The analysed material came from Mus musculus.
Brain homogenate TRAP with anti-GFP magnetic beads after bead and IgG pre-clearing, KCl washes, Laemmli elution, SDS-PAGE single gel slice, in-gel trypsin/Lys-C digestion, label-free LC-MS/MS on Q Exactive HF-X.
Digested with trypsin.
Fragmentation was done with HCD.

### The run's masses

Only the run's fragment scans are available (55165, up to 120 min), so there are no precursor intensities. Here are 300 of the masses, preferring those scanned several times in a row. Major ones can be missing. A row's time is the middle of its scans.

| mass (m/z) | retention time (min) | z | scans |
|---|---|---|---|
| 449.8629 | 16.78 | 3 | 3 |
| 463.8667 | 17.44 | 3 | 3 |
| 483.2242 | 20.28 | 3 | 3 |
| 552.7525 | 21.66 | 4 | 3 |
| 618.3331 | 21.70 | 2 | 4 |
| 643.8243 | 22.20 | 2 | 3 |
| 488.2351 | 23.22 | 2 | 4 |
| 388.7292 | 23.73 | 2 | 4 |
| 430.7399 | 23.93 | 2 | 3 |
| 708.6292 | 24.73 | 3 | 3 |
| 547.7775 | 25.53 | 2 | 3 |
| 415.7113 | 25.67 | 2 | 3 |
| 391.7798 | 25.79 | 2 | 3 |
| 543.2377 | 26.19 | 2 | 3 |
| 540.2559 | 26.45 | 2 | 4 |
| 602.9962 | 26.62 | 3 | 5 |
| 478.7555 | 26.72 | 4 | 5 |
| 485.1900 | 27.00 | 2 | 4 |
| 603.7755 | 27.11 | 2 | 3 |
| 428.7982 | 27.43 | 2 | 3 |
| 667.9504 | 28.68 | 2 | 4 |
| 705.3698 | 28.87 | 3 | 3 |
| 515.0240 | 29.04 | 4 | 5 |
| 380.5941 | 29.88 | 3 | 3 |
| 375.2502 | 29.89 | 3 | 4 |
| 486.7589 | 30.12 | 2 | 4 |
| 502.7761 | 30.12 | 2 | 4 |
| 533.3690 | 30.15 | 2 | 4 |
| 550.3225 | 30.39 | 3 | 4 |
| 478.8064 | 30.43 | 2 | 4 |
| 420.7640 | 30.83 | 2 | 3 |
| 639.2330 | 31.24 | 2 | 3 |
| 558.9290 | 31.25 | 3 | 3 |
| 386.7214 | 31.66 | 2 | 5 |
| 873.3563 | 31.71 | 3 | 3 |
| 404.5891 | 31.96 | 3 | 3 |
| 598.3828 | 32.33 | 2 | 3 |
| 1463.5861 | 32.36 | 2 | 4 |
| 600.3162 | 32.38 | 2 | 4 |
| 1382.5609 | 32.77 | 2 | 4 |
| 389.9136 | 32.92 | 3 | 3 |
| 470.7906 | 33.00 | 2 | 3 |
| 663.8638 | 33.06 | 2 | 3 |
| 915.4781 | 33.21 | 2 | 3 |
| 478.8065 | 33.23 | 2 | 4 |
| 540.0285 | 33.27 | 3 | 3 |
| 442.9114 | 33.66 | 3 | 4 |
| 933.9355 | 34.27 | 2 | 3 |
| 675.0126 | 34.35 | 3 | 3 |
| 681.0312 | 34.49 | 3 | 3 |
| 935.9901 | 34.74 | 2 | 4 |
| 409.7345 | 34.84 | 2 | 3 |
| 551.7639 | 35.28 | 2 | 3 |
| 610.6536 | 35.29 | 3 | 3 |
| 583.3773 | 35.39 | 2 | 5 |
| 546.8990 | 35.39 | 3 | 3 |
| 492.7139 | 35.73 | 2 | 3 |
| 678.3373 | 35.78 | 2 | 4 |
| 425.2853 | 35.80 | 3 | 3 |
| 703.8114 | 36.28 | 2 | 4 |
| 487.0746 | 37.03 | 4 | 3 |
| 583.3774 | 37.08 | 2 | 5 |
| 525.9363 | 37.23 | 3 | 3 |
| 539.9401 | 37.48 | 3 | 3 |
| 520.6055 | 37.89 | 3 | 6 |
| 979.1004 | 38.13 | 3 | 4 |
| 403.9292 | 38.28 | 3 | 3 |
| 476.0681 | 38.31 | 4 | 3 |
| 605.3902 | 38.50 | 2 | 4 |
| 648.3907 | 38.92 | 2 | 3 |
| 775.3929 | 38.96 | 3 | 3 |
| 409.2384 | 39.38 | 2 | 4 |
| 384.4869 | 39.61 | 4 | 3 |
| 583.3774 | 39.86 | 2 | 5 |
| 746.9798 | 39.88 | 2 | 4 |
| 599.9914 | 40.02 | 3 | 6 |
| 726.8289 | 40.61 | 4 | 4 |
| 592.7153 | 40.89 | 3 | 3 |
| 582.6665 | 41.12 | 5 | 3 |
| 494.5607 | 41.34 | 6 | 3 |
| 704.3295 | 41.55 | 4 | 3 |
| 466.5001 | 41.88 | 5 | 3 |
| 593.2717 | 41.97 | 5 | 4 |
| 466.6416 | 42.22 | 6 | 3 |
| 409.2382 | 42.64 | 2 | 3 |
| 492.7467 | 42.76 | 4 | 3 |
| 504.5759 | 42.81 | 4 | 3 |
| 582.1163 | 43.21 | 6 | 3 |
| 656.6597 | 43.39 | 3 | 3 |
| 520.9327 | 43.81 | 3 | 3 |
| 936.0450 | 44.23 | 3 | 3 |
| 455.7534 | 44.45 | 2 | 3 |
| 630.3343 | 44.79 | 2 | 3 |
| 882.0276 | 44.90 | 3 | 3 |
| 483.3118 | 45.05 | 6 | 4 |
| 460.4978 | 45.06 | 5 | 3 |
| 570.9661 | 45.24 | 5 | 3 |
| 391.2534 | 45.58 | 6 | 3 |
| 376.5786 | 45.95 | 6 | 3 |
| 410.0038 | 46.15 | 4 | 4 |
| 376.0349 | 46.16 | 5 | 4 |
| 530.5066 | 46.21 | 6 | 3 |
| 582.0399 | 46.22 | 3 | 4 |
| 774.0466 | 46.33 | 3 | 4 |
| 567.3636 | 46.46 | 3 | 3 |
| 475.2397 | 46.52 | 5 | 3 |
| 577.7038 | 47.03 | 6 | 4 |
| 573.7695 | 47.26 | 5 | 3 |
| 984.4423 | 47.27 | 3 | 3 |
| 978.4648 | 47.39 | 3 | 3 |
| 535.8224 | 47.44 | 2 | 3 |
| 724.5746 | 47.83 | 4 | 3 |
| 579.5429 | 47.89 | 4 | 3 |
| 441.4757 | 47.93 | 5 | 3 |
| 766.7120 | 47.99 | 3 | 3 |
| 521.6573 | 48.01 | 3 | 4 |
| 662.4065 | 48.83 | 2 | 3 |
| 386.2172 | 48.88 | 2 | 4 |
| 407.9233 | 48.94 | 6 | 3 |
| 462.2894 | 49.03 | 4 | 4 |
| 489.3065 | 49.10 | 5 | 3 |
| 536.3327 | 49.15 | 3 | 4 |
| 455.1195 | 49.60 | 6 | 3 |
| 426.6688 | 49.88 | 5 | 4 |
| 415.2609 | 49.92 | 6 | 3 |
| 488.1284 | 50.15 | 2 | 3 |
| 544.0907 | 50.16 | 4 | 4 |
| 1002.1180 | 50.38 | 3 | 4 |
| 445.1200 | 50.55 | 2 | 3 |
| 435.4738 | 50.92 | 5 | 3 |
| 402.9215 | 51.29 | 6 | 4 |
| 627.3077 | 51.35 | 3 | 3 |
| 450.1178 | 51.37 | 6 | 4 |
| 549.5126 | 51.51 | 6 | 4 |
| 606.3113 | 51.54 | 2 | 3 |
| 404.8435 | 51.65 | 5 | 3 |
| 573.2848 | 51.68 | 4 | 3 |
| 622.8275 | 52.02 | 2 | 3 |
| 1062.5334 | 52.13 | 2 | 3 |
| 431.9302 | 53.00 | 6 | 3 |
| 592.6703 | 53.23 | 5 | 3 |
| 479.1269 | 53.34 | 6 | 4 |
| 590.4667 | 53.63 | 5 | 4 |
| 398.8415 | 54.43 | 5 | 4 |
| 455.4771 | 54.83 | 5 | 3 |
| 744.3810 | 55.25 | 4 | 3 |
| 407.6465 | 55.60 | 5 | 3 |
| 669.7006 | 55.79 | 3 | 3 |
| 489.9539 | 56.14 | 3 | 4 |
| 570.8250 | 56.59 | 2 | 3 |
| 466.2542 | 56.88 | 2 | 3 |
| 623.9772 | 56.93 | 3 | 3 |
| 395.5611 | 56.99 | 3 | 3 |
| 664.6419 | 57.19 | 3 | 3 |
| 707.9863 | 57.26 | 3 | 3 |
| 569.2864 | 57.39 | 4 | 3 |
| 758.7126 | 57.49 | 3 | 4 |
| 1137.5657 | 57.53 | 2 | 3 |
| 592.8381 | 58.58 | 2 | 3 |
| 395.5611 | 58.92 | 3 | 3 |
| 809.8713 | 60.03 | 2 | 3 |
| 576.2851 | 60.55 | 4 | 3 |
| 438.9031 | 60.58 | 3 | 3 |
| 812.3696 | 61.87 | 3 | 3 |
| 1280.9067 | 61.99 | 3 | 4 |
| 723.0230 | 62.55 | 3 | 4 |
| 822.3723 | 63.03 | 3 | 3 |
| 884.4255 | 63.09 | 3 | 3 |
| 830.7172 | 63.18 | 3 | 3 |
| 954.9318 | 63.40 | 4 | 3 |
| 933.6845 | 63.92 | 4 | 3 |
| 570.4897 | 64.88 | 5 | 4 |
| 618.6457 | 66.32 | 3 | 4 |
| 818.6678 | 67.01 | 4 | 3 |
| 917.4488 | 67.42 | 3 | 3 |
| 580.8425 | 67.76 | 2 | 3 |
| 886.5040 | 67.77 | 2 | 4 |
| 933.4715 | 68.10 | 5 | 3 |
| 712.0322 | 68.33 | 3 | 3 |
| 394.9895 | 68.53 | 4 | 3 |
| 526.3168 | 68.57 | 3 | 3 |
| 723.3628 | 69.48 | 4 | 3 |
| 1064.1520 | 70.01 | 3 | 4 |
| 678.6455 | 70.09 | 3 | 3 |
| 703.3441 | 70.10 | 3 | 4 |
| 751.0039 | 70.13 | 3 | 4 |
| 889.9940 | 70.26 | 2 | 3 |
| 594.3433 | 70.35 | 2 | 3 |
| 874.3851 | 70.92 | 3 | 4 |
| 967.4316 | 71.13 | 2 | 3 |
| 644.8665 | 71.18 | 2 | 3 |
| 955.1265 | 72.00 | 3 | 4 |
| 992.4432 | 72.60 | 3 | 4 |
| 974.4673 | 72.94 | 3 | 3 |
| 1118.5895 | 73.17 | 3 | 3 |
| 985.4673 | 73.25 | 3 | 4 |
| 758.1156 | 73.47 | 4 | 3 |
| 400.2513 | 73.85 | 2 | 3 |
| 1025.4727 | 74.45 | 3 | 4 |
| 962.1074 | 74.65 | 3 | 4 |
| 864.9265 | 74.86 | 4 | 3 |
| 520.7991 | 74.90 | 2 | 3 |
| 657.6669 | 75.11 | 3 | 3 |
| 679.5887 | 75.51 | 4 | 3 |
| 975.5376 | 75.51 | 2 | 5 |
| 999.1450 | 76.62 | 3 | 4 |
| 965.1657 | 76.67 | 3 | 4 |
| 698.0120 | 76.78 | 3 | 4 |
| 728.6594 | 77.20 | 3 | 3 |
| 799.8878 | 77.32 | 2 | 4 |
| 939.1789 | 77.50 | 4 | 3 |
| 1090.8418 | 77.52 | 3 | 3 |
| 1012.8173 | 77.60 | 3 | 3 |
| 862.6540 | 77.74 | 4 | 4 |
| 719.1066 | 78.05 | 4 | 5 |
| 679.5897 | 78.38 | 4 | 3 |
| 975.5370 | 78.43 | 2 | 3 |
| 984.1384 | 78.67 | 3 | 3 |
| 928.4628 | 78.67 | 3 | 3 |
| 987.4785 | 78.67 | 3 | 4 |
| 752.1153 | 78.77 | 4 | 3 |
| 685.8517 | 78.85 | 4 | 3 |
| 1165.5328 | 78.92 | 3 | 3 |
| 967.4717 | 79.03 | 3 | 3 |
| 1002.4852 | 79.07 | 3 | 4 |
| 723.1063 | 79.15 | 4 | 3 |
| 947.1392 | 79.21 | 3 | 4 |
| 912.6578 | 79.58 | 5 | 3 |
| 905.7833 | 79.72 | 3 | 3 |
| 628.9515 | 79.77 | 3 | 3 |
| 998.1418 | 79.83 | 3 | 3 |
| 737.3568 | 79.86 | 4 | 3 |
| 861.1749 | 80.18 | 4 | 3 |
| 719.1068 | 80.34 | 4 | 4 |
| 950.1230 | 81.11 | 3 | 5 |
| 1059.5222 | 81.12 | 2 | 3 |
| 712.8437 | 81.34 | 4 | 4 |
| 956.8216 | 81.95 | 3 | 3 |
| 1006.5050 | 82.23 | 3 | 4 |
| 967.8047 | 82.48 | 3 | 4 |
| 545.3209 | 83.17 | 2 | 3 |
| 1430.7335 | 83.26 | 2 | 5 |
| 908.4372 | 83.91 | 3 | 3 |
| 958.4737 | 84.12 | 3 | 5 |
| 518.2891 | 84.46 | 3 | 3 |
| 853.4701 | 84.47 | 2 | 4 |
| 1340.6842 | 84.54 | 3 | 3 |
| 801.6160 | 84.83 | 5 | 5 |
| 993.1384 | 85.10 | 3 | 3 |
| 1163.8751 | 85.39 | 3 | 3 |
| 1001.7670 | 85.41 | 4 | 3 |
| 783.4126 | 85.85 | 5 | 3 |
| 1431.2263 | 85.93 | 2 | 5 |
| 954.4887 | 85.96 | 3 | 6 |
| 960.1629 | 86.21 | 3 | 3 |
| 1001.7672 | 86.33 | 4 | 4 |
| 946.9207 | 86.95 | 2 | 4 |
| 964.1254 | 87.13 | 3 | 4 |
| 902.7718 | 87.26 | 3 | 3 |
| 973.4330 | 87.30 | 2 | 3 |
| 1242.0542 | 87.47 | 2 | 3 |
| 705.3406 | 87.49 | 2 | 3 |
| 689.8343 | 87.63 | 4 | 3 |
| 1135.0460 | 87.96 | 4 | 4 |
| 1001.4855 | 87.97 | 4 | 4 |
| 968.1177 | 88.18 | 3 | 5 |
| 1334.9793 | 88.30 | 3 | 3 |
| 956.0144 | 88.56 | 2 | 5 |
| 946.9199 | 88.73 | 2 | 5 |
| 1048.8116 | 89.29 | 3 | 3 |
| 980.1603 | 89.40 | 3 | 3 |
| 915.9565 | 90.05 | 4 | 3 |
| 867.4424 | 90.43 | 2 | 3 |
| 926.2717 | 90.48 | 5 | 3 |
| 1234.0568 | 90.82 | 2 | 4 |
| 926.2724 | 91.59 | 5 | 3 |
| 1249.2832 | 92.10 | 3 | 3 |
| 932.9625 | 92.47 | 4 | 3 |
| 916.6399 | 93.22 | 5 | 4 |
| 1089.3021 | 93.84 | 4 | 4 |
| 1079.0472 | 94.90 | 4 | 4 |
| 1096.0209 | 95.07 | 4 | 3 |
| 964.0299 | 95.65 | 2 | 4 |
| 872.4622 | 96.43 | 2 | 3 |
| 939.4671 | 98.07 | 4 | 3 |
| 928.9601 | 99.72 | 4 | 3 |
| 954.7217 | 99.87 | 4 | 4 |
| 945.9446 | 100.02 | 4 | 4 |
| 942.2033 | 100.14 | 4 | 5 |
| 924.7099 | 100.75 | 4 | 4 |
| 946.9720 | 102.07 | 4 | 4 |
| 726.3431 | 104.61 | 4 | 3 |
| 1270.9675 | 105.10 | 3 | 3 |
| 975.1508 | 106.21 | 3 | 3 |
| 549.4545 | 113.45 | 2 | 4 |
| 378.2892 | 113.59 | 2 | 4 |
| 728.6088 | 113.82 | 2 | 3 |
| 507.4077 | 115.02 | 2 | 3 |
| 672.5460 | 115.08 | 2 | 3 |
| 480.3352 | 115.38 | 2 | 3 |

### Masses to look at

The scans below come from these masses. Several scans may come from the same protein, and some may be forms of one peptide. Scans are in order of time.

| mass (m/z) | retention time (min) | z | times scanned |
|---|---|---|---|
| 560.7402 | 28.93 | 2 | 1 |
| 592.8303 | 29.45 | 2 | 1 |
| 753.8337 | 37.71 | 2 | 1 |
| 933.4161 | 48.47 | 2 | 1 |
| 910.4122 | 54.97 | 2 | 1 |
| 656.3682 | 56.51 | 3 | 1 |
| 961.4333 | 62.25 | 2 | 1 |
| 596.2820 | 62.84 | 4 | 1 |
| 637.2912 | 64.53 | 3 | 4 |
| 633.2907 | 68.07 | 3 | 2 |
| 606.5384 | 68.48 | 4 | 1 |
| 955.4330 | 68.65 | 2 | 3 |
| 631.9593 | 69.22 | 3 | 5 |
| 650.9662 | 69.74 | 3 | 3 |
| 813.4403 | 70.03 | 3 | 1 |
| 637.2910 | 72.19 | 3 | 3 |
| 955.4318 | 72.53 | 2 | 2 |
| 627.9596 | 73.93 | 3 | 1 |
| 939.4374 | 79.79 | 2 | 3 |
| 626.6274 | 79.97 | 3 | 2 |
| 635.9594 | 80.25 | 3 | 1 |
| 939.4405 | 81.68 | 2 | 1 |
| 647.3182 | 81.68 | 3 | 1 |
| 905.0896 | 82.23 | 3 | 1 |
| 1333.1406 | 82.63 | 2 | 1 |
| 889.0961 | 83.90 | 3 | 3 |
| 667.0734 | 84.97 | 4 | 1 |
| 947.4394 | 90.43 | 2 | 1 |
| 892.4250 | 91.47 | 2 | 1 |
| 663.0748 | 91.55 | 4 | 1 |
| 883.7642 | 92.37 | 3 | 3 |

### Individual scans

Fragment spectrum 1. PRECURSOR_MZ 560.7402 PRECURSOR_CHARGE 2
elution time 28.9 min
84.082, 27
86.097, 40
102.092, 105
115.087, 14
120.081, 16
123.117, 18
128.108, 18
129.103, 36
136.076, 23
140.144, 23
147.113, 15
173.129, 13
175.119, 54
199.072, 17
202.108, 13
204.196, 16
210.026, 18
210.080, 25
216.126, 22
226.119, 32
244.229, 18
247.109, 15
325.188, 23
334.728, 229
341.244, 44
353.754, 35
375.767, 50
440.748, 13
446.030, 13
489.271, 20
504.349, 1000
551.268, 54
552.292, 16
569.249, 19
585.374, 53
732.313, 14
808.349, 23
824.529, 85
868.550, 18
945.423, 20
Matches:
1. DTATYYC(+57.02)AR | 0.90
Assigned peaks:
ion	m/z
Y immonium	136.076
y1	175.119
b2-H2O	199.072
y4	569.249
y5	732.313

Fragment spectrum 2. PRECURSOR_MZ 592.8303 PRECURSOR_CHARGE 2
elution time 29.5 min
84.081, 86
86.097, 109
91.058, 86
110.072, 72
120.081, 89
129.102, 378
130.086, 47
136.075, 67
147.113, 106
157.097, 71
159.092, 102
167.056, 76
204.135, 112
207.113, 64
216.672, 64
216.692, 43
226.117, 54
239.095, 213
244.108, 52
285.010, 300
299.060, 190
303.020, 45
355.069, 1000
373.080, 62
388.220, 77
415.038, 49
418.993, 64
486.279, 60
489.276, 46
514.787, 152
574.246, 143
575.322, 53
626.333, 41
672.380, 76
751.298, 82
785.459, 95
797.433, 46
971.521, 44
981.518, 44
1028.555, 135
Matches:
1. GVGWIRQPSGK | 0.99
Assigned peaks:
ion	m/z
K-NH3 immonium	84.081
L/I immonium	86.097
a2	129.102
y1-NH3	130.086
y1	147.113
b2	157.097
W immonium	159.092
y2	204.135
y4	388.220
y8 2+	486.279
y9 2+	514.787
y6	672.380
y7	785.459
b7	797.433
b9	981.518
y9	1028.555

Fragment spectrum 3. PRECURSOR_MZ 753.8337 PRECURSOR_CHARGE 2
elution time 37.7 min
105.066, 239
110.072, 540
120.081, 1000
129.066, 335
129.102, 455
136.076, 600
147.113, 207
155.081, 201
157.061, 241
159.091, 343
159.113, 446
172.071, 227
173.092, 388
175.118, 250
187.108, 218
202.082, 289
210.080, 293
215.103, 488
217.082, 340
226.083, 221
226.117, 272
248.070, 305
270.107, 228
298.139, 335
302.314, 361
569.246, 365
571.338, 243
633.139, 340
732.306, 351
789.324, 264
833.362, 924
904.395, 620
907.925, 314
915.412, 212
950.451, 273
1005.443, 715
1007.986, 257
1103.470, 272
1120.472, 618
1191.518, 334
Relative to scan 1, the neutral mass is about 386.19 Da heavier. Recurring here: that scan's y1, y4 and y5.
Matches:
1. VDTADTATYYC(+57.02)AR | 0.99
Assigned peaks:
ion	m/z
Y immonium	136.076
y1	175.118
a2	187.108
b2	215.103
b3-H2O	298.139
y4	569.246
y5	732.306
y6	833.362
y7	904.395
y8	1005.443
y9	1120.472
y10	1191.518

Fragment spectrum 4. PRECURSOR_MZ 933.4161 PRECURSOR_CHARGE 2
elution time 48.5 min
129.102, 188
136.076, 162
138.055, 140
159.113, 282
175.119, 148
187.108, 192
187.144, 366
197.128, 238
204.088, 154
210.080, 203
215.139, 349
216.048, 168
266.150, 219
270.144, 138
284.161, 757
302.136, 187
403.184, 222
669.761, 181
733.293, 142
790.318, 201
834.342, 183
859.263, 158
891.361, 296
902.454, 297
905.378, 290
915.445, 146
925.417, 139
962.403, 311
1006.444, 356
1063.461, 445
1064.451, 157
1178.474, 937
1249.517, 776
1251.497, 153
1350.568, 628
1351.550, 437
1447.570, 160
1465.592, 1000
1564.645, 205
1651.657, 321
Matches:
1. LDSVTTEDTATYYC(+57.02)AR | 0.60
2. something unlisted | 0.40
Assigned peaks:
ion	m/z
Y immonium	136.076
y1	175.119
y10	1249.517
y11	1350.568

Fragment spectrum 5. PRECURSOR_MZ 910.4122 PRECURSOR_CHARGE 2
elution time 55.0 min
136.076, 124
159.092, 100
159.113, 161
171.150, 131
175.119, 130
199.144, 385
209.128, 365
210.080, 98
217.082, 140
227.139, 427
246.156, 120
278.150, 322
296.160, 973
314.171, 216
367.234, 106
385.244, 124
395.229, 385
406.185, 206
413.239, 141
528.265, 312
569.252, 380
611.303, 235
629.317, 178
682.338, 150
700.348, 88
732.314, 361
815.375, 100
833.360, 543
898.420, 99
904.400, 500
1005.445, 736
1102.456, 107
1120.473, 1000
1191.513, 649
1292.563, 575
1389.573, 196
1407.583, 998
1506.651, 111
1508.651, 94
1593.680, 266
Compared with scan 3, the neutral mass is about 313.16 Da heavier. Recurring here: scan 3's y1, y4, y5, y6, y7, y8, y9 and y10. Moved by the same mass: scan 3's b2 to 528.265 (b5 here).
Matches:
1. (+42.01)-IASVDTADTATYYC(+57.02)AR | 0.85
2. something unlisted | 0.15
Assigned peaks:
ion	m/z
Y immonium	136.076
y1	175.119
a2	199.144
b2-H2O	209.128
int. DT	217.082
b2	227.139
y2	246.156
b3-H2O	296.160
b3	314.171
a4	385.244
b4-H2O	395.229
y3	406.185
b4	413.239
b5	528.265
y4	569.252
b6-H2O	611.303
b6	629.317
b7-H2O	682.338
b7	700.348
y5	732.314
b8	815.375
y6	833.360
b9-H2O	898.420
y7	904.400
y8	1005.445
y9-H2O	1102.456
y9	1120.473
y10	1191.513
y11	1292.563
y12-H2O	1389.573
y12	1407.583
y13	1506.651
y14	1593.680

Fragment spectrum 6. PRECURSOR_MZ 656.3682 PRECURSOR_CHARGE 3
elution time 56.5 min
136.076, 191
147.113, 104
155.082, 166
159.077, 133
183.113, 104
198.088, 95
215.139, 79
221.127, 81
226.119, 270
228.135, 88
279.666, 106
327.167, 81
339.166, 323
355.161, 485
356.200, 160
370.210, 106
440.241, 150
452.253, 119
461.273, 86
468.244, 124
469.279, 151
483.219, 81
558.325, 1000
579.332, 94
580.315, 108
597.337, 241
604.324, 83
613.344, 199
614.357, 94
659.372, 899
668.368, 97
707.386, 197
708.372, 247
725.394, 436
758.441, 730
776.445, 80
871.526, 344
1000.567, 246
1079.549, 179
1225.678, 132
Matches:
1. QVQLQQSGAELVKPGASVK | 0.90
Assigned peaks:
ion	m/z
y1	147.113
int. PG	155.082
int. AS	159.077
int. PGA	226.119
b2	228.135
y6 2+	279.666
b3-NH3	339.166
int. QLQ	370.210
b4-NH3	452.253
y5	461.273
b4	469.279
y6	558.325
b5-H2O	579.332
b5-NH3	580.315
b5	597.337
y13-NH3 2+	613.344
b6-H2O	707.386
b6-NH3	708.372
b6	725.394
y13-NH3	1225.678

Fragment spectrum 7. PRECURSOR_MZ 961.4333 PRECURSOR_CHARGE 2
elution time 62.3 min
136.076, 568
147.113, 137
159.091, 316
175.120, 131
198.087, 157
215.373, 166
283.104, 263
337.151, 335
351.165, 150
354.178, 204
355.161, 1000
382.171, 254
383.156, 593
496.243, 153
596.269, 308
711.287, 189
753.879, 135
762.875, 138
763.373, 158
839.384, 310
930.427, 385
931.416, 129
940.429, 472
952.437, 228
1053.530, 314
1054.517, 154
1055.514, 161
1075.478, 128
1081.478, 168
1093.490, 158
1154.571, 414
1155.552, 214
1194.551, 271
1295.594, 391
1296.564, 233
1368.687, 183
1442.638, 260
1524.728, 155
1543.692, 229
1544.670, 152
Matches: none found

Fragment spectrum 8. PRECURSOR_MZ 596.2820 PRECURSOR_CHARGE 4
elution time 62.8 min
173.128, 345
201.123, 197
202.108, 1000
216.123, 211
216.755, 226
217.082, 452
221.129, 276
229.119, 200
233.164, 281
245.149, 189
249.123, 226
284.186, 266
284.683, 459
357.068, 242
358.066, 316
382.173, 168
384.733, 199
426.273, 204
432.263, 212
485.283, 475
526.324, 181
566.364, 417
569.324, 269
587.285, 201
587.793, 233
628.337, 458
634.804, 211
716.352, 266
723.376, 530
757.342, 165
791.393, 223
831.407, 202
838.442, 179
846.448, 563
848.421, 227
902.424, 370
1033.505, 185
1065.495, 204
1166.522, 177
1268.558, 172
Matches:
1. LSC(+57.02)KASGYTFTTYWM(+15.99)HWVK | 0.90
Assigned peaks:
ion	m/z
a2	173.128
b2	201.123
y3	432.263
y4	569.324
y5	716.352
y6	902.424
y7	1065.495

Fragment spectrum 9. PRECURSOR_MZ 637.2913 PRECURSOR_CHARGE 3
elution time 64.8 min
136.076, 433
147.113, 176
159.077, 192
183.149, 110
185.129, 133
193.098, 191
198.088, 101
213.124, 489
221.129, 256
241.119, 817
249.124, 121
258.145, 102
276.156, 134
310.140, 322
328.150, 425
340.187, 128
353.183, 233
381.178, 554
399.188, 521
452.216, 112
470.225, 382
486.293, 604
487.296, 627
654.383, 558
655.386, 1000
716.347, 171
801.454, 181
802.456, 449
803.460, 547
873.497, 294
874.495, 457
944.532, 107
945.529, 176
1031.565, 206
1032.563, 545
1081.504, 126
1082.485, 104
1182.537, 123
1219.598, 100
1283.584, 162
Matches:
1. ASGYTFTTYW(+15.99)M(+15.99)HWVK | 0.30
2. something unlisted | 0.70
Assigned peaks:
ion	m/z
Y immonium	136.076
y1	147.113
b2	159.077
b3-H2O	198.088
y5	716.347
y7	1081.504
y8	1182.537
y9	1283.584

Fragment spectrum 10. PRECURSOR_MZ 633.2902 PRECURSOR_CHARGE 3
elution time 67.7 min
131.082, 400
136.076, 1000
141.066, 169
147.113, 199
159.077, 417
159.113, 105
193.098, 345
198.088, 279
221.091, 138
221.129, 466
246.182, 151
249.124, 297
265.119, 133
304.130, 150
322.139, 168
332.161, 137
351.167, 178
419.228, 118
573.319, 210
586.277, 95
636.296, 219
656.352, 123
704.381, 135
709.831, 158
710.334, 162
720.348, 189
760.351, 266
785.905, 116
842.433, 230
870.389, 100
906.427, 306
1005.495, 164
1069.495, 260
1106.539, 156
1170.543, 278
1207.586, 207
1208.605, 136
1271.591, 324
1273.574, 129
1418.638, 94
Matches:
1. ASGYTFTTYWM(+15.99)HW(+3.99)VK | 0.90
Assigned peaks:
ion	m/z
a2	131.082
Y immonium	136.076
b2-H2O	141.066
y1	147.113
b2	159.077
int. GY-CO	193.098
b3-H2O	198.088
int. GY	221.091
int. TF-CO	221.129
y2	246.182
int. TF	249.124
int. YT	265.119
int. GYT-H2O	304.130
int. GYT	322.139
y3-NH3	419.228
y4	573.319
y9 2+	636.296
y5-CH4SO	656.352
y10 2+	709.831
y10 2+ iso1	710.334
y5	720.348
y11 2+	760.351
y6-CH4SO	842.433
y13 2+	870.389
y6	906.427
y7-CH4SO	1005.495
y7	1069.495
y8-CH4SO	1106.539
y8	1170.543
y9-CH4SO	1207.586
y9	1271.591
y10	1418.638

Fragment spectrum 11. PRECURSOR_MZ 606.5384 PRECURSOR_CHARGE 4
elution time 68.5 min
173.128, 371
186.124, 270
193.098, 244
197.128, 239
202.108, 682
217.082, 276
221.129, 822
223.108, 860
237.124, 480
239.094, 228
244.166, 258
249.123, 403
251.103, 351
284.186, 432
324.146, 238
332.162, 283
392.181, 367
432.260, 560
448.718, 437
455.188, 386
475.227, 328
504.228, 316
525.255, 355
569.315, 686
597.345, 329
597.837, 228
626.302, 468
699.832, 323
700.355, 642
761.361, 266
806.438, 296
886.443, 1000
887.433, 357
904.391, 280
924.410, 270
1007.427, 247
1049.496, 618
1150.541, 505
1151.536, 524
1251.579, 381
Matches:
1. (+57.02)-LSC(+57.02)KASGYTFTTYWMHWVK | 0.35
2. LSC(+57.02)K(+57.02)ASGYTFTTYWMHWVK | 0.35
3. something unlisted | 0.30
Assigned peaks, assuming the first:
ion	m/z
y3	432.260
b9-H2O 2+	504.228
y7 2+	525.255
y4	569.315
y9 2+	626.302
y10 2+	699.832
y5	700.355
b7	761.361
y6	886.443
b8	924.410
y7	1049.496
y8	1150.541
y8 iso1	1151.536
y9	1251.579

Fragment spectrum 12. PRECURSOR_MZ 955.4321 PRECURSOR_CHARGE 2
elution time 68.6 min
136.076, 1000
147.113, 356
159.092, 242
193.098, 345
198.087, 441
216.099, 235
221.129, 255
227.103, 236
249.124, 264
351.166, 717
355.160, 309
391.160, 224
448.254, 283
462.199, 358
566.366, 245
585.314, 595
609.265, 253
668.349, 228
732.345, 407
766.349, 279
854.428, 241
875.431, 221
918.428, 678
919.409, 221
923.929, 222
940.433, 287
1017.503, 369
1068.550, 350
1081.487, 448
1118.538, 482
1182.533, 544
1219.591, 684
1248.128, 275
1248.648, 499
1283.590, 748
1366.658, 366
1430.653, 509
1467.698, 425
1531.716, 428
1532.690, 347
Against scan 10, the neutral mass is about 12.00 Da heavier. Shared peaks include scan 10's y1. Shifted by that mass: that scan's y4 to 585.314, y5 to 732.345, y6 to 918.428, y7 to 1081.487, y8 to 1182.533.
Matches:
1. ASGYTFTTYWM(+15.99)HW(+15.99)VK | 0.70
2. something unlisted | 0.30
Assigned peaks:
ion	m/z
Y immonium	136.076
y1	147.113
W immonium	159.092
b3-H2O	198.087
b3	216.099
int. TF-CO	221.129
int. TF	249.124
y3	448.254
b5-H2O	462.199
y4	585.314
b6-H2O	609.265
y5-CH4SO	668.349
y5	732.345
y11 2+	766.349
y6-CH4SO	854.428
y6	918.428
y7	1081.487
y8-CH4SO	1118.538
y8	1182.533
y9-CH4SO	1219.591
y9	1283.590
y10-CH4SO	1366.658
y10	1430.653
y11-CH4SO	1467.698
y11	1531.716

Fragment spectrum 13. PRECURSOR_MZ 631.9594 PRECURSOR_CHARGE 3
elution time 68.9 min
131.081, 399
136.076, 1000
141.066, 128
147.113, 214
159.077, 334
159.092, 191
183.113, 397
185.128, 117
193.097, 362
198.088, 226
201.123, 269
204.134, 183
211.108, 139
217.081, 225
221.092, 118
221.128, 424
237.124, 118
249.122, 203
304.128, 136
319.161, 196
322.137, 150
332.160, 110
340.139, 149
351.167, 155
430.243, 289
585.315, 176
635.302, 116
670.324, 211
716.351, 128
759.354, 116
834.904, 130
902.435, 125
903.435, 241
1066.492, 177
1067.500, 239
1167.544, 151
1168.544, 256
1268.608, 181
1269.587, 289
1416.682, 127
Matches:
1. ASGYTFTTYWMHW(+15.99)VK | 0.20
2. ASGYTFTTYWMH(+15.99)WVK | 0.10
3. something unlisted | 0.70
Assigned peaks, assuming the first:
ion	m/z
a2	131.081
Y immonium	136.076
b2-H2O	141.066
y1	147.113
b2	159.077
W immonium	159.092
b3-H2O	198.088
int. GYT-H2O	304.128
int. GYT	322.137
y3-H2O	430.243
y4	585.315
y5	716.351
y6	902.435

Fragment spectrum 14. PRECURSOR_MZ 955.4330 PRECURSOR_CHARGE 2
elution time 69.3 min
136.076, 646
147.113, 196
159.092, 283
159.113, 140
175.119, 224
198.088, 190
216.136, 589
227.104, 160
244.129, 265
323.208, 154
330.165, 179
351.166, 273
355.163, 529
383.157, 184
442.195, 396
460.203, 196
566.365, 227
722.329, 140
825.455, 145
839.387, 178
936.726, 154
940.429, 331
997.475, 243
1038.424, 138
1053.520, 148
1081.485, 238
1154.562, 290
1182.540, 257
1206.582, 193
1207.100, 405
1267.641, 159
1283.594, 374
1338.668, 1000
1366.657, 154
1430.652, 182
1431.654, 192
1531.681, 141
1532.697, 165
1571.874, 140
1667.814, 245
Matches:
1. ASGYTFTTYWM(+15.99)HW(+15.99)VK | 0.15
2. ASGYTFTTYW(+15.99)M(+15.99)HWVK | 0.15
3. ASGYTFTTYWM(+15.99)H(+15.99)WVK | 0.05
4. something unlisted | 0.65
Assigned peaks, assuming the first:
ion	m/z
Y immonium	136.076
y1	147.113
W immonium	159.092
b3-H2O	198.088
y12-NH3 2+	839.387
y7	1081.485
y8	1182.540
y9	1283.594
y10-CH4SO	1366.657
y10	1430.652
y10 iso1	1431.654
y11	1531.681
y11 iso1	1532.697

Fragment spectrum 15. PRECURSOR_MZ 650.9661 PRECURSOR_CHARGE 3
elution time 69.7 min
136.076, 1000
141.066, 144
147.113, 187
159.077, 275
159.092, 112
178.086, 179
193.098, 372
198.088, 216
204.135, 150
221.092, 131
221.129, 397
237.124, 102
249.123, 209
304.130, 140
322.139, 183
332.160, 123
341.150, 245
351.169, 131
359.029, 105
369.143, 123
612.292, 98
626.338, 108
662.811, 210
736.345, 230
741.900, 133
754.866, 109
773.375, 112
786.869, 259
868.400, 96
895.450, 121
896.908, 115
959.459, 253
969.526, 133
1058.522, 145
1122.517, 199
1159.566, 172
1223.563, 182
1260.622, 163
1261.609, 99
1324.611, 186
Against scan 10, the neutral mass is about 53.03 Da heavier. Shared peaks include that scan's b2 and y1. Moved by the same mass: that scan's y4 to 626.338, y5 to 773.375, y6 to 959.459, y7 to 1122.517, y8 to 1223.563.
Matches:
1. ASGYTFTTYWM(+15.99)H(+57.02)WVK | 0.60
2. ASGYTFTTYWM(+15.99)HWVK(+57.02) | 0.10
3. something unlisted | 0.30
Assigned peaks, assuming the first:
ion	m/z
Y immonium	136.076
b2-H2O	141.066
y1	147.113
b2	159.077
W immonium	159.092
int. GY-CO	193.098
b3-H2O	198.088
int. GY	221.092
int. TF-CO	221.129
int. TF	249.123
int. GYT-H2O	304.130
int. GYT	322.139
y8 2+	612.292
y4	626.338
y9 2+	662.811
y10 2+	736.345
y11-CH4SO 2+	754.866
y5	773.375
y11 2+	786.869
y12 2+	868.400
y6-CH4SO	895.450
y13 2+	896.908
y6	959.459
y7-CH4SO	1058.522
y7	1122.517
y8-CH4SO	1159.566
y8	1223.563
y9-CH4SO	1260.622
y9	1324.611

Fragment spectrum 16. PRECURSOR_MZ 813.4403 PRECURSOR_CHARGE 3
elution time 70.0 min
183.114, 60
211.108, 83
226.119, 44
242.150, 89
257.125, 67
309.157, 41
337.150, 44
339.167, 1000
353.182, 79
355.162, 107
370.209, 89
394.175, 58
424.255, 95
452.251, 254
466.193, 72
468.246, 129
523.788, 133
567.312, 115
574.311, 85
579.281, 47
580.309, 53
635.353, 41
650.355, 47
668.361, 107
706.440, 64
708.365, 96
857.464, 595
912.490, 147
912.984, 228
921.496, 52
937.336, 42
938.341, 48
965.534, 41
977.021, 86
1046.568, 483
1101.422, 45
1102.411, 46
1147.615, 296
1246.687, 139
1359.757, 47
Matches:
1. (-17.03)-QVQLQQSGAELVKPGASVKLSC(+57.02)K | 0.65
2. (-17.03)-QVQLQQSGAELVKPGASVKISC(+57.02)K | 0.20
Assigned peaks, assuming the first:
ion	m/z
a2	183.114
b2	211.108
int. PGA	226.119
int. QL	242.150
int. QQ	257.125
b3	339.167
int. QLQ	370.209
y3	394.175
a4	424.255
b4	452.251
y10 2+	523.788
b5	580.309
y5	635.353
b6	708.365
y17-NH3 2+	857.464
y18-NH3 2+	921.496
y10	1046.568

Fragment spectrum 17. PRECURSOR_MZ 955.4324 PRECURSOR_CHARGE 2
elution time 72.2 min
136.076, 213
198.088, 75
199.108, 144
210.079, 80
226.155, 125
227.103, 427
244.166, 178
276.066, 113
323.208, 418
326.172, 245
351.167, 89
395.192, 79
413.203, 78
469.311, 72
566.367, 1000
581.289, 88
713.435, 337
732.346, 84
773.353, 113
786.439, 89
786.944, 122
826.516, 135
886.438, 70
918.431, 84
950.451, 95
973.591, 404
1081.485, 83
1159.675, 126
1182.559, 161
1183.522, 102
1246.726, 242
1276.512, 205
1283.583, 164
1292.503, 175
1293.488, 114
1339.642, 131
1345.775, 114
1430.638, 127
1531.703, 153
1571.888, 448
Matches:
1. ASGYTFTTYWM(+31.99)HWVK | 0.45
2. ASGYTFTTYWMHW(+31.99)VK | 0.35
3. something unlisted | 0.20
Assigned peaks, assuming the first:
ion	m/z
Y immonium	136.076
b3-H2O	198.088
y5	732.346
y6	918.431
y7	1081.485
y8	1182.559
y9	1283.583
y10	1430.638
y11	1531.703

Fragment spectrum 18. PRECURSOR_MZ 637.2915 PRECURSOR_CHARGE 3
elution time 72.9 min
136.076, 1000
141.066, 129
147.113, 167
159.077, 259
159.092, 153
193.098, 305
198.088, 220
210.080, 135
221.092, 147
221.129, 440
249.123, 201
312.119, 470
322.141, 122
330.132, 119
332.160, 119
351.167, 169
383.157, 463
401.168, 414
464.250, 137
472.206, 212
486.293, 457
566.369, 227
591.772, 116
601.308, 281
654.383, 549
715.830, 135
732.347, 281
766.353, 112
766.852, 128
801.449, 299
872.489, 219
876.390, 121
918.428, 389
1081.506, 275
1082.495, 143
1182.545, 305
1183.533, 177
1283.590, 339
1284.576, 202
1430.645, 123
Against scan 10, this peptide measures about 12.00 Da heavier. The peaks in common include scan 10's b2 and y1. Shifted by that mass: scan 10's y5 to 732.347, y6 to 918.428, y7 to 1081.506, y8 to 1182.545, y9 to 1283.590.
Matches:
1. ASGYTFTTYWMHW(+31.99)VK | 0.90
Assigned peaks:
ion	m/z
Y immonium	136.076
b2-H2O	141.066
y1	147.113
b2	159.077
W immonium	159.092
int. GY-CO	193.098
b3-H2O	198.088
int. GY	221.092
int. TF-CO	221.129
int. TF	249.123
int. GYT	322.141
y3	464.250
y8 2+	591.772
y4	601.308
y10 2+	715.830
y5	732.347
y11 2+	766.353
y11 2+ iso1	766.852
y13 2+	876.390
y6	918.428
y7	1081.506
y8	1182.545
y9	1283.590
y10	1430.645

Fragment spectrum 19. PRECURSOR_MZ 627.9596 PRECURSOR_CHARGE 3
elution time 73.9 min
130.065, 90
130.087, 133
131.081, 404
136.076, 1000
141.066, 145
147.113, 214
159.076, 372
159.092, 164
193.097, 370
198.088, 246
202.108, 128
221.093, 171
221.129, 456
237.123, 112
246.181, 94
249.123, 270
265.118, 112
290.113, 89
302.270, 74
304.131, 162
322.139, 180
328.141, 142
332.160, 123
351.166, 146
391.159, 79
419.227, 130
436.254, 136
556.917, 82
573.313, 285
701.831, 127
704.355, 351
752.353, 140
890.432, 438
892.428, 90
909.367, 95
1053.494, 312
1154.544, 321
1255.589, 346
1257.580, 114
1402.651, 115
Compared with scan 10, the neutral mass is about 15.99 Da lighter. Recurring here: scan 10's b2, y1, y2 and y4. Shifted by that mass: scan 10's y5 to 704.355, y6 to 890.432, y7 to 1053.494, y8 to 1154.544, y9 to 1255.589.
Matches:
1. ASGYTFTTYWMHW(+3.99)VK | 0.90
Assigned peaks:
ion	m/z
y1-NH3	130.087
a2	131.081
Y immonium	136.076
b2-H2O	141.066
y1	147.113
b2	159.076
W immonium	159.092
int. GY-CO	193.097
b3-H2O	198.088
int. GY	221.093
int. TF-CO	221.129
int. YT-CO	237.123
y2	246.181
int. TF	249.123
int. YT	265.118
int. GYT-H2O	304.131
int. GYT	322.139
int. HW(+3.99)	328.141
y3-NH3	419.227
y3	436.254
y4	573.313
y10 2+	701.831
y5	704.355
y11 2+	752.353
y6	890.432
y7	1053.494
y8	1154.544
y9	1255.589
y10	1402.651

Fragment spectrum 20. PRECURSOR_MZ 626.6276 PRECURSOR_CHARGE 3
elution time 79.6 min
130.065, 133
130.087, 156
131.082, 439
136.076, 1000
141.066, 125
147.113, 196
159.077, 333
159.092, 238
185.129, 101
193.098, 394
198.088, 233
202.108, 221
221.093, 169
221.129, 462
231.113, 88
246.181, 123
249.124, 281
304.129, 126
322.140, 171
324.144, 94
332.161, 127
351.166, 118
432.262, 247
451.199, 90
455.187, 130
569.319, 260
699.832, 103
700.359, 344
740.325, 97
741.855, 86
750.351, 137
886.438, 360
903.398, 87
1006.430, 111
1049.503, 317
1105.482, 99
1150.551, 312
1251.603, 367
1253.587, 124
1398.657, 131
Relative to scan 19, the neutral mass is about 4.00 Da lighter. Shared peaks include that scan's b2, y1 and y2. Moved by the same mass: that scan's y3 to 432.262, y4 to 569.319, y5 to 700.359, y6 to 886.438, y7 to 1049.503.
Matches:
1. ASGYTFTTYWMHWVK | 0.99
Assigned peaks:
ion	m/z
y1-NH3	130.087
a2	131.082
Y immonium	136.076
b2-H2O	141.066
y1	147.113
b2	159.077
W immonium	159.092
int. GY-CO	193.098
b3-H2O	198.088
int. GY	221.093
int. TF-CO	221.129
int. TF-H2O	231.113
y2	246.181
int. TF	249.124
int. GYT-H2O	304.129
int. GYT	322.140
int. HW	324.144
y3	432.262
int. TYW	451.199
int. WMH	455.187
y4	569.319
y10 2+	699.832
y5	700.359
y11-NH3 2+	741.855
y11 2+	750.351
y6	886.438
y7	1049.503
y8	1150.551
y9	1251.603
y10	1398.657

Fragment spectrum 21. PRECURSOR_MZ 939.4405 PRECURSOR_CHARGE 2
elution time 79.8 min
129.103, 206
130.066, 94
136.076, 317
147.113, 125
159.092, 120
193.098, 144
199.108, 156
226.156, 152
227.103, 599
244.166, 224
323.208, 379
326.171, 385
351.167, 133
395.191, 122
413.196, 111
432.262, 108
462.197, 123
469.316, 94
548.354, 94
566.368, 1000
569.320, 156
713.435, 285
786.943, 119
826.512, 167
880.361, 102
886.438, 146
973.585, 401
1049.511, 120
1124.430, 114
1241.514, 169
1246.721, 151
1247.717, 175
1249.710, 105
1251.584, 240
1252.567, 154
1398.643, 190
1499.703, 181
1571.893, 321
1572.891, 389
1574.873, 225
The same neutral mass as scan 20, in a different charge state and at about the same time. Recurring here: scan 20's y1, y3, y4, y6, y7, y9 and y10.
Matches:
1. ASGYTFTTYWMHWVK | 0.99
Assigned peaks:
ion	m/z
y1-H2O	129.103
Y immonium	136.076
y1	147.113
W immonium	159.092
y3	432.262
b5-H2O	462.197
y4	569.320
y6	886.438
y7	1049.511
y9	1251.584
y10	1398.643
y11	1499.703

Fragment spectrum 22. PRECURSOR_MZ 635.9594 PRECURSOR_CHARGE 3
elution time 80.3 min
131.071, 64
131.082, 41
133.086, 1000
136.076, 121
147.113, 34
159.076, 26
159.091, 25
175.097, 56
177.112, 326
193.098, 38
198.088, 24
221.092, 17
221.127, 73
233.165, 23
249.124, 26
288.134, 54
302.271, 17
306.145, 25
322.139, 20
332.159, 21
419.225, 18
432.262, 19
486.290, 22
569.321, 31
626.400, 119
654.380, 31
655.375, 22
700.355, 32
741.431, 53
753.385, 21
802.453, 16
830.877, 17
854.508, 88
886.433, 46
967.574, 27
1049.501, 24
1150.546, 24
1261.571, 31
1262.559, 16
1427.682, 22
Against scan 21, this peptide measures about 27.99 Da heavier. The peaks in common include that scan's y1, y3, y4, y6 and y7.
Matches:
1. ASGYTFT(+27.99)TYWMHWVK | 0.55
2. ASGYT(+27.99)FTTYWMHWVK | 0.15
3. something unlisted | 0.30
Assigned peaks, assuming the first:
ion	m/z
a2	131.082
Y immonium	136.076
y1	147.113
b2	159.076
W immonium	159.091
b3-H2O	198.088
y3	432.262
y4	569.321
y5	700.355
y6	886.433
y7	1049.501
y8	1150.546
y9-H2O	1261.571
y9-NH3	1262.559

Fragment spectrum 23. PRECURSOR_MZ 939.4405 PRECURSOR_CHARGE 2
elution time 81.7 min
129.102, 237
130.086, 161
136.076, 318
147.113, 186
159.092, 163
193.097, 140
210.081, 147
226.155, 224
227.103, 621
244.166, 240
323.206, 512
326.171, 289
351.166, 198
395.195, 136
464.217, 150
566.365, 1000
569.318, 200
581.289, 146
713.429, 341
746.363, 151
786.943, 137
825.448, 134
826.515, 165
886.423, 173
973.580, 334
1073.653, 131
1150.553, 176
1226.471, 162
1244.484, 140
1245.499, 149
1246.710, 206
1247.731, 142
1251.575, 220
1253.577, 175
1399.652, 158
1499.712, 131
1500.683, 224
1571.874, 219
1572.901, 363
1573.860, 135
The same precursor as scan 21, but 2 min later. Recurring here: that scan's y1, y4, y6, y9 and y11.
Matches:
1. ASGYTFTTYWMHWVK | 0.90
Assigned peaks:
ion	m/z
y1-H2O	129.102
y1-NH3	130.086
Y immonium	136.076
y1	147.113
W immonium	159.092
y4	569.318
y6	886.423
y8	1150.553
y9	1251.575
y11	1499.712

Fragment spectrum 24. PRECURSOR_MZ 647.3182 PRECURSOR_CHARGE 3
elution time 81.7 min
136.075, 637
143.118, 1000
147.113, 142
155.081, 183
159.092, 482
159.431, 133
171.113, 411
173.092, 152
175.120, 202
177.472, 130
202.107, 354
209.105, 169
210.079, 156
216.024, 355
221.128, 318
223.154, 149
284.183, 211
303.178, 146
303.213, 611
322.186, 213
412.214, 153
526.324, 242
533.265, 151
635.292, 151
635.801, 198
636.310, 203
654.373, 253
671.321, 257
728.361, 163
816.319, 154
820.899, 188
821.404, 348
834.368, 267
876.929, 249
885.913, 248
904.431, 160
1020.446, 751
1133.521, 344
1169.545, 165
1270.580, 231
Matches:
1. GLEWLAHIWWDDDKR | 0.99
Assigned peaks:
ion	m/z
a2	143.118
W immonium	159.092
b2	171.113
y1	175.120
int. AH	209.105
y2	303.213
int. LAH	322.186
y4	533.265
y9 2+	635.801
y10 2+	671.321
y12 2+	820.899
y12 2+ iso1	821.404
y6	834.368
y7	1020.446
y8	1133.521
y9	1270.580

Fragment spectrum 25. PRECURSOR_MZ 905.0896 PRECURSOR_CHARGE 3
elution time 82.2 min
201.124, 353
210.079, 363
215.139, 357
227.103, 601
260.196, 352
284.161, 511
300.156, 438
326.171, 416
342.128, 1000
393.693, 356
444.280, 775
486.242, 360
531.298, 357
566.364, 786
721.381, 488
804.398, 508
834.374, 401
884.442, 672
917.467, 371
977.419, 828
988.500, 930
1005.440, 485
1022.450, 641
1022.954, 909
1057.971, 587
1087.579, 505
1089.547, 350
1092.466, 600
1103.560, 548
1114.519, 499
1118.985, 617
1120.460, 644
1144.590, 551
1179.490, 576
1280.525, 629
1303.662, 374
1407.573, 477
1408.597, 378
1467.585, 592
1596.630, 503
Matches:
1. GLEWLAHIWWDDDKYY(+79.97)NPALK | 0.35
2. GLEWLAHIWWDDDKY(+79.97)YNPALK | 0.30
3. something unlisted | 0.35
Assigned peaks, assuming the first:
ion	m/z
y2	260.196
b3	300.156
b4	486.242
y15 2+	1022.450
y15 2+ iso1	1022.954
y16 2+	1057.971
y17 2+	1114.519

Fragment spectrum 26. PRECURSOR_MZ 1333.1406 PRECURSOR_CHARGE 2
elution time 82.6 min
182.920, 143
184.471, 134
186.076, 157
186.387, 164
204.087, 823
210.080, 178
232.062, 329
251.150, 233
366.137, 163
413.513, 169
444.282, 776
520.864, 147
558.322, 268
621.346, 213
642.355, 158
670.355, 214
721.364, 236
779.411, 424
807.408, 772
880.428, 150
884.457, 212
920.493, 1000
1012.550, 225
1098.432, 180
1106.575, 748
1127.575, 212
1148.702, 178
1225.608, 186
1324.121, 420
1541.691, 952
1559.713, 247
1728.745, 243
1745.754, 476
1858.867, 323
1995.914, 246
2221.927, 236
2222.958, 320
Matches: none found

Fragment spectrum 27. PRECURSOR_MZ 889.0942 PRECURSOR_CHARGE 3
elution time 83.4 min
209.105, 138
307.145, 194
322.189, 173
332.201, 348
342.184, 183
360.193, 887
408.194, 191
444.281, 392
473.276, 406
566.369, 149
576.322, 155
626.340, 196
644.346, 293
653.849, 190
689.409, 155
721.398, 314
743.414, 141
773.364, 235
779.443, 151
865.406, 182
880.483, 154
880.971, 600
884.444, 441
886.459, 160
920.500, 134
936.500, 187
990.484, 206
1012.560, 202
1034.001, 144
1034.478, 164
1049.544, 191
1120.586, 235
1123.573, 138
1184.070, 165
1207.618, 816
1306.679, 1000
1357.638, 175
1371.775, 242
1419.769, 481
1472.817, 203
Matches: none found

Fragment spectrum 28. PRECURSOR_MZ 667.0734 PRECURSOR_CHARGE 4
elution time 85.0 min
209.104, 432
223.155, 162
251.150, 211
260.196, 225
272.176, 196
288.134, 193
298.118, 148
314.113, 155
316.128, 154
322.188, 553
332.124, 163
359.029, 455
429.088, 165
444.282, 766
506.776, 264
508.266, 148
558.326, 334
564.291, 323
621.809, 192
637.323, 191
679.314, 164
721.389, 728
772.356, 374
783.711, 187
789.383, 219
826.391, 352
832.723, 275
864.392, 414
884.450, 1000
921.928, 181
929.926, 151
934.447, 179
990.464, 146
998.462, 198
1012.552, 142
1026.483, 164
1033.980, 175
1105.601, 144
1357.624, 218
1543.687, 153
Matches:
1. GLEWLAHIW(+31.99)WDDDKYYNPALK | 0.15
2. GLEWLAHIWW(+31.99)DDDKYYNPALK | 0.15
3. something unlisted | 0.70
Assigned peaks, assuming the first:
ion	m/z
y2	260.196
y18 3+	789.383
y13-H2O 2+	864.392
y14 2+	929.926
y15 2+	998.462
y16 2+	1033.980

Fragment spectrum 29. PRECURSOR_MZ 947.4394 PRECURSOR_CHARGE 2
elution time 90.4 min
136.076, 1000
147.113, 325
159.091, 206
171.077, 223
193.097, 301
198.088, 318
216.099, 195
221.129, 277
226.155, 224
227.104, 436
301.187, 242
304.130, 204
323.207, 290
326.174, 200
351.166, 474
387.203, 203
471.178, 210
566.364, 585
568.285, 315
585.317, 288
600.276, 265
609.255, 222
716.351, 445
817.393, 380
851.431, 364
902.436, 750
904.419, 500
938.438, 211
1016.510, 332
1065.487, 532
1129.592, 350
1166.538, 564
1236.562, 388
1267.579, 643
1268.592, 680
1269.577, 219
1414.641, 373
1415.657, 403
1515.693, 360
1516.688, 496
Relative to scan 10, this peptide measures about 3.98 Da lighter. Shared peaks include that scan's y1. Moved by the same mass: that scan's y5 to 716.351, y6 to 902.436, y7 to 1065.487, y8 to 1166.538, y9 to 1267.579.
Matches:
1. ASGYTFTTYWM(+15.99)HWVK | 0.75
2. ASGYTFTTYWMHW(+15.99)VK | 0.15
3. ASGYTFTTYWMH(+15.99)WVK | 0.05
Assigned peaks, assuming the first:
ion	m/z
Y immonium	136.076
y1	147.113
W immonium	159.091
b3-H2O	198.088
b3	216.099
int. WM(+15.99)H	471.178
b6-H2O	609.255
y5	716.351
y6	902.436
precursor-H2O 2+	938.438
y7	1065.487
y8	1166.538
y9	1267.579
y9 iso1	1268.592
y10	1414.641
y11	1515.693
y11 iso1	1516.688

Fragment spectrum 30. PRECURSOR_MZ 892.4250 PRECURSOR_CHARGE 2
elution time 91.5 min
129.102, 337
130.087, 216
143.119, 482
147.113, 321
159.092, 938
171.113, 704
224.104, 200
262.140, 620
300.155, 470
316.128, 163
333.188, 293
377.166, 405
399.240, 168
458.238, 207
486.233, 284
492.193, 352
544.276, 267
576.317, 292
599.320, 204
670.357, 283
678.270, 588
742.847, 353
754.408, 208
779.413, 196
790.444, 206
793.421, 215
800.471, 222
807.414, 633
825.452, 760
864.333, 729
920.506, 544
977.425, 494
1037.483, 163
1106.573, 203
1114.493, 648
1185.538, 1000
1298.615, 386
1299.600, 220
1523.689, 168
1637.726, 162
Compared with scan 24, the neutral mass is about 156.10 Da lighter. Shared peaks include scan 24's b2. Moved by the same mass: scan 24's y2 to 147.113 (y1 here), y4 to 377.166 (y3 here), y6 to 678.270 (y5 here), y8 to 977.425 (y7 here), y9 to 1114.493 (y8 here).
Matches:
1. GLEWLAHIWWDDDK | 0.99
Assigned peaks:
ion	m/z
y1-H2O	129.102
y1-NH3	130.087
a2	143.119
y1	147.113
W immonium	159.092
b2	171.113
y2	262.140
b3	300.155
int. EW	316.128
y3	377.166
a4	458.238
b4	486.233
y4	492.193
b5	599.320
b6	670.357
y5	678.270
y11 2+	742.847
b7	807.414
b8	920.506
y7	977.425
b9	1106.573
y8	1114.493
y9	1185.538
y10	1298.615
b13	1637.726

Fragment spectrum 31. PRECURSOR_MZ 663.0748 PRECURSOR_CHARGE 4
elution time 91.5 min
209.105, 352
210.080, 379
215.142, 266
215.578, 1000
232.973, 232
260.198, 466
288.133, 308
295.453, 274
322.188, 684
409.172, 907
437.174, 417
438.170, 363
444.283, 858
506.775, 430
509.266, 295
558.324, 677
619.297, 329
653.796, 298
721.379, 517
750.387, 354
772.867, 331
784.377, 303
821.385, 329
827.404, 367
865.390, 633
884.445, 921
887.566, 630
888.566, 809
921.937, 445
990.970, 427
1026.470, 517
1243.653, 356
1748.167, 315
Matches:
1. GLEWLAHIWWDDDKYYNP(+15.99)ALK | 0.40
2. something unlisted | 0.60
Assigned peaks:
ion	m/z
y2	260.198
int. LAH	322.188
y4	444.283
y8 2+	506.775
y5	558.324
y6	721.379
y13 2+	865.390
y7	884.445
y14 2+	921.937

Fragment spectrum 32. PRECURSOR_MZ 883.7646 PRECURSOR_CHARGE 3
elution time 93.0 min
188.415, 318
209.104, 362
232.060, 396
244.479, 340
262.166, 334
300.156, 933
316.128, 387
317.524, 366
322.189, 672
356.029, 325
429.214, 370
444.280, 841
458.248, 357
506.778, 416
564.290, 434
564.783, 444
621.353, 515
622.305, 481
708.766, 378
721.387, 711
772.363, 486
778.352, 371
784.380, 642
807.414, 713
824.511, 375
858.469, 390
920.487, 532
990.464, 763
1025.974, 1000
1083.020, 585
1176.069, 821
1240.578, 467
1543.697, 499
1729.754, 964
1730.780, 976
Against scan 30, the neutral mass is about 865.44 Da heavier. Shared peaks include scan 30's b3, b7 and b8. Moved by the same mass: that scan's y5 to 1543.697 (y12 here).
Matches:
1. GLEWLAHIWWDDDKYYNP(+15.99)ALK | 0.70
2. something unlisted | 0.30
Assigned peaks:
ion	m/z
int. AH	209.104
b3	300.156
int. EW	316.128
int. LAH	322.189
int. LEW	429.214
y4	444.280
y8 2+	506.778
y9 2+	564.290
y6	721.387
y12 2+	772.363
b7	807.414
b8	920.487
y15 2+	990.464
y16 2+	1025.974
y12	1543.697
y13	1729.754

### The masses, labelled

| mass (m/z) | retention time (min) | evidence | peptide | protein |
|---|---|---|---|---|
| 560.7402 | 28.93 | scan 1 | DTATYYC(+57.02)AR | Fab4201 heavy chain (A0A0M3KL48) (or a close relative) |
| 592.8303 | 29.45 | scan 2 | GVGWIRQPSGK | Fab4201 heavy chain (A0A0M3KL48) |
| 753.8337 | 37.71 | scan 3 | VDTADTATYYC(+57.02)AR | Fab4201 heavy chain (A0A0M3KL48) |
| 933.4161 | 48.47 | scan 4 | LDSVTTEDTATYYC(+57.02)AR (uncertain) | a variant or close relative of Fab4201 heavy chain (A0A0M3KL48), if the peptide is right |
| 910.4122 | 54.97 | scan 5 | (+42.01)-IASVDTADTATYYC(+57.02)AR | Fab4201 heavy chain (A0A0M3KL48) |
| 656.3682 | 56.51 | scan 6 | QVQLQQSGAELVKPGASVK | Ighv1-62-2 |
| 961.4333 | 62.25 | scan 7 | no label | - |
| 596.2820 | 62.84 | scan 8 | LSC(+57.02)KASGYTFTTYWM(+15.99)HWVK | scFv 6H8 |
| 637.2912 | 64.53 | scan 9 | ASGYTFTTYW(+15.99)M(+15.99)HWVK (only a guess) | scFv 6H8, if the peptide is right |
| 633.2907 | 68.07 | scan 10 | ASGYTFTTYWM(+15.99)HW(+3.99)VK | scFv 6H8 |
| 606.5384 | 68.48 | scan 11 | (+57.02)-LSC(+57.02)KASGYTFTTYWMHWVK (only a guess) | scFv 6H8, if the peptide is right |
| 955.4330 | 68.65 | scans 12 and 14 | ASGYTFTTYWM(+15.99)HW(+15.99)VK (uncertain) | scFv 6H8, if the peptide is right |
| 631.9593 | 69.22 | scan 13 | ASGYTFTTYWMHW(+15.99)VK (only a guess) | scFv 6H8, if the peptide is right |
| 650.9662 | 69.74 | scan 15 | ASGYTFTTYWM(+15.99)H(+57.02)WVK (uncertain) | scFv 6H8, if the peptide is right |
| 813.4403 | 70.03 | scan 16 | (-17.03)-QVQLQQSGAELVKPGASVKLSC(+57.02)K (I or L uncertain) | Ighv1-62-2 |
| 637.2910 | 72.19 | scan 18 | ASGYTFTTYWMHW(+31.99)VK | scFv 6H8 |
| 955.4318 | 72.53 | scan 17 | ASGYTFTTYWM(+31.99)HWVK (only a guess) | scFv 6H8, if the peptide is right |
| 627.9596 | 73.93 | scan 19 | ASGYTFTTYWMHW(+3.99)VK | scFv 6H8 |
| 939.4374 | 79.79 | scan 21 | ASGYTFTTYWMHWVK | scFv 6H8 |
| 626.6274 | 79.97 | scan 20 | ASGYTFTTYWMHWVK | scFv 6H8 |
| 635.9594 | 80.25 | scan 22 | ASGYTFT(+27.99)TYWMHWVK (uncertain) | scFv 6H8, if the peptide is right |
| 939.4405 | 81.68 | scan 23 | ASGYTFTTYWMHWVK | scFv 6H8 |
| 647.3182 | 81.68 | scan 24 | GLEWLAHIWWDDDKR | a variant or close relative of Fab4201 heavy chain (A0A0M3KL48) |
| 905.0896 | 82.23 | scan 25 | GLEWLAHIWWDDDKYY(+79.97)NPALK (only a guess) | a variant or close relative of Fab4201 heavy chain (A0A0M3KL48), if the peptide is right |
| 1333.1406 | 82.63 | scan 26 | no label | - |
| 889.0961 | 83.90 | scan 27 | no label | - |
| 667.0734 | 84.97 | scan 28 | GLEWLAHIW(+31.99)WDDDKYYNPALK (only a guess) | a variant or close relative of Fab4201 heavy chain (A0A0M3KL48), if the peptide is right |
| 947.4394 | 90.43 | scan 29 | ASGYTFTTYWM(+15.99)HWVK (site uncertain) | scFv 6H8 |
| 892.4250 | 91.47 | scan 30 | GLEWLAHIWWDDDK | a variant or close relative of Fab4201 heavy chain (A0A0M3KL48) |
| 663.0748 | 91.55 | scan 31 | GLEWLAHIWWDDDKYYNP(+15.99)ALK (only a guess) | a variant or close relative of Fab4201 heavy chain (A0A0M3KL48), if the peptide is right |
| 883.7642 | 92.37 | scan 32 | GLEWLAHIWWDDDKYYNP(+15.99)ALK (uncertain) | a variant or close relative of Fab4201 heavy chain (A0A0M3KL48), if the peptide is right |

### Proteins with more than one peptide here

- Scans 1, 2, 3, 5, 24 and 30: 6 peptides of Fab4201 heavy chain (A0A0M3KL48) or of its close relatives. Scans 4, 25, 28, 31 and 32 may belong here too.
- Scans 6 and 16: 2 peptides of Immunoglobulin heavy variable 1-62-2 (Ighv1-62-2, A0A0A6YXZ4). These scans cover residues 20-42 of its 119 residues.
- Scans 8, 10, 18, 19, 20, 21, 23 and 29: 2 peptides of ScFv 6H8 protein (scFv 6H8, Q7TQM2). These scans cover residues 20-38 of its 243 residues. Scans 9, 11, 12, 13, 14, 15, 17 and 22 may belong here too.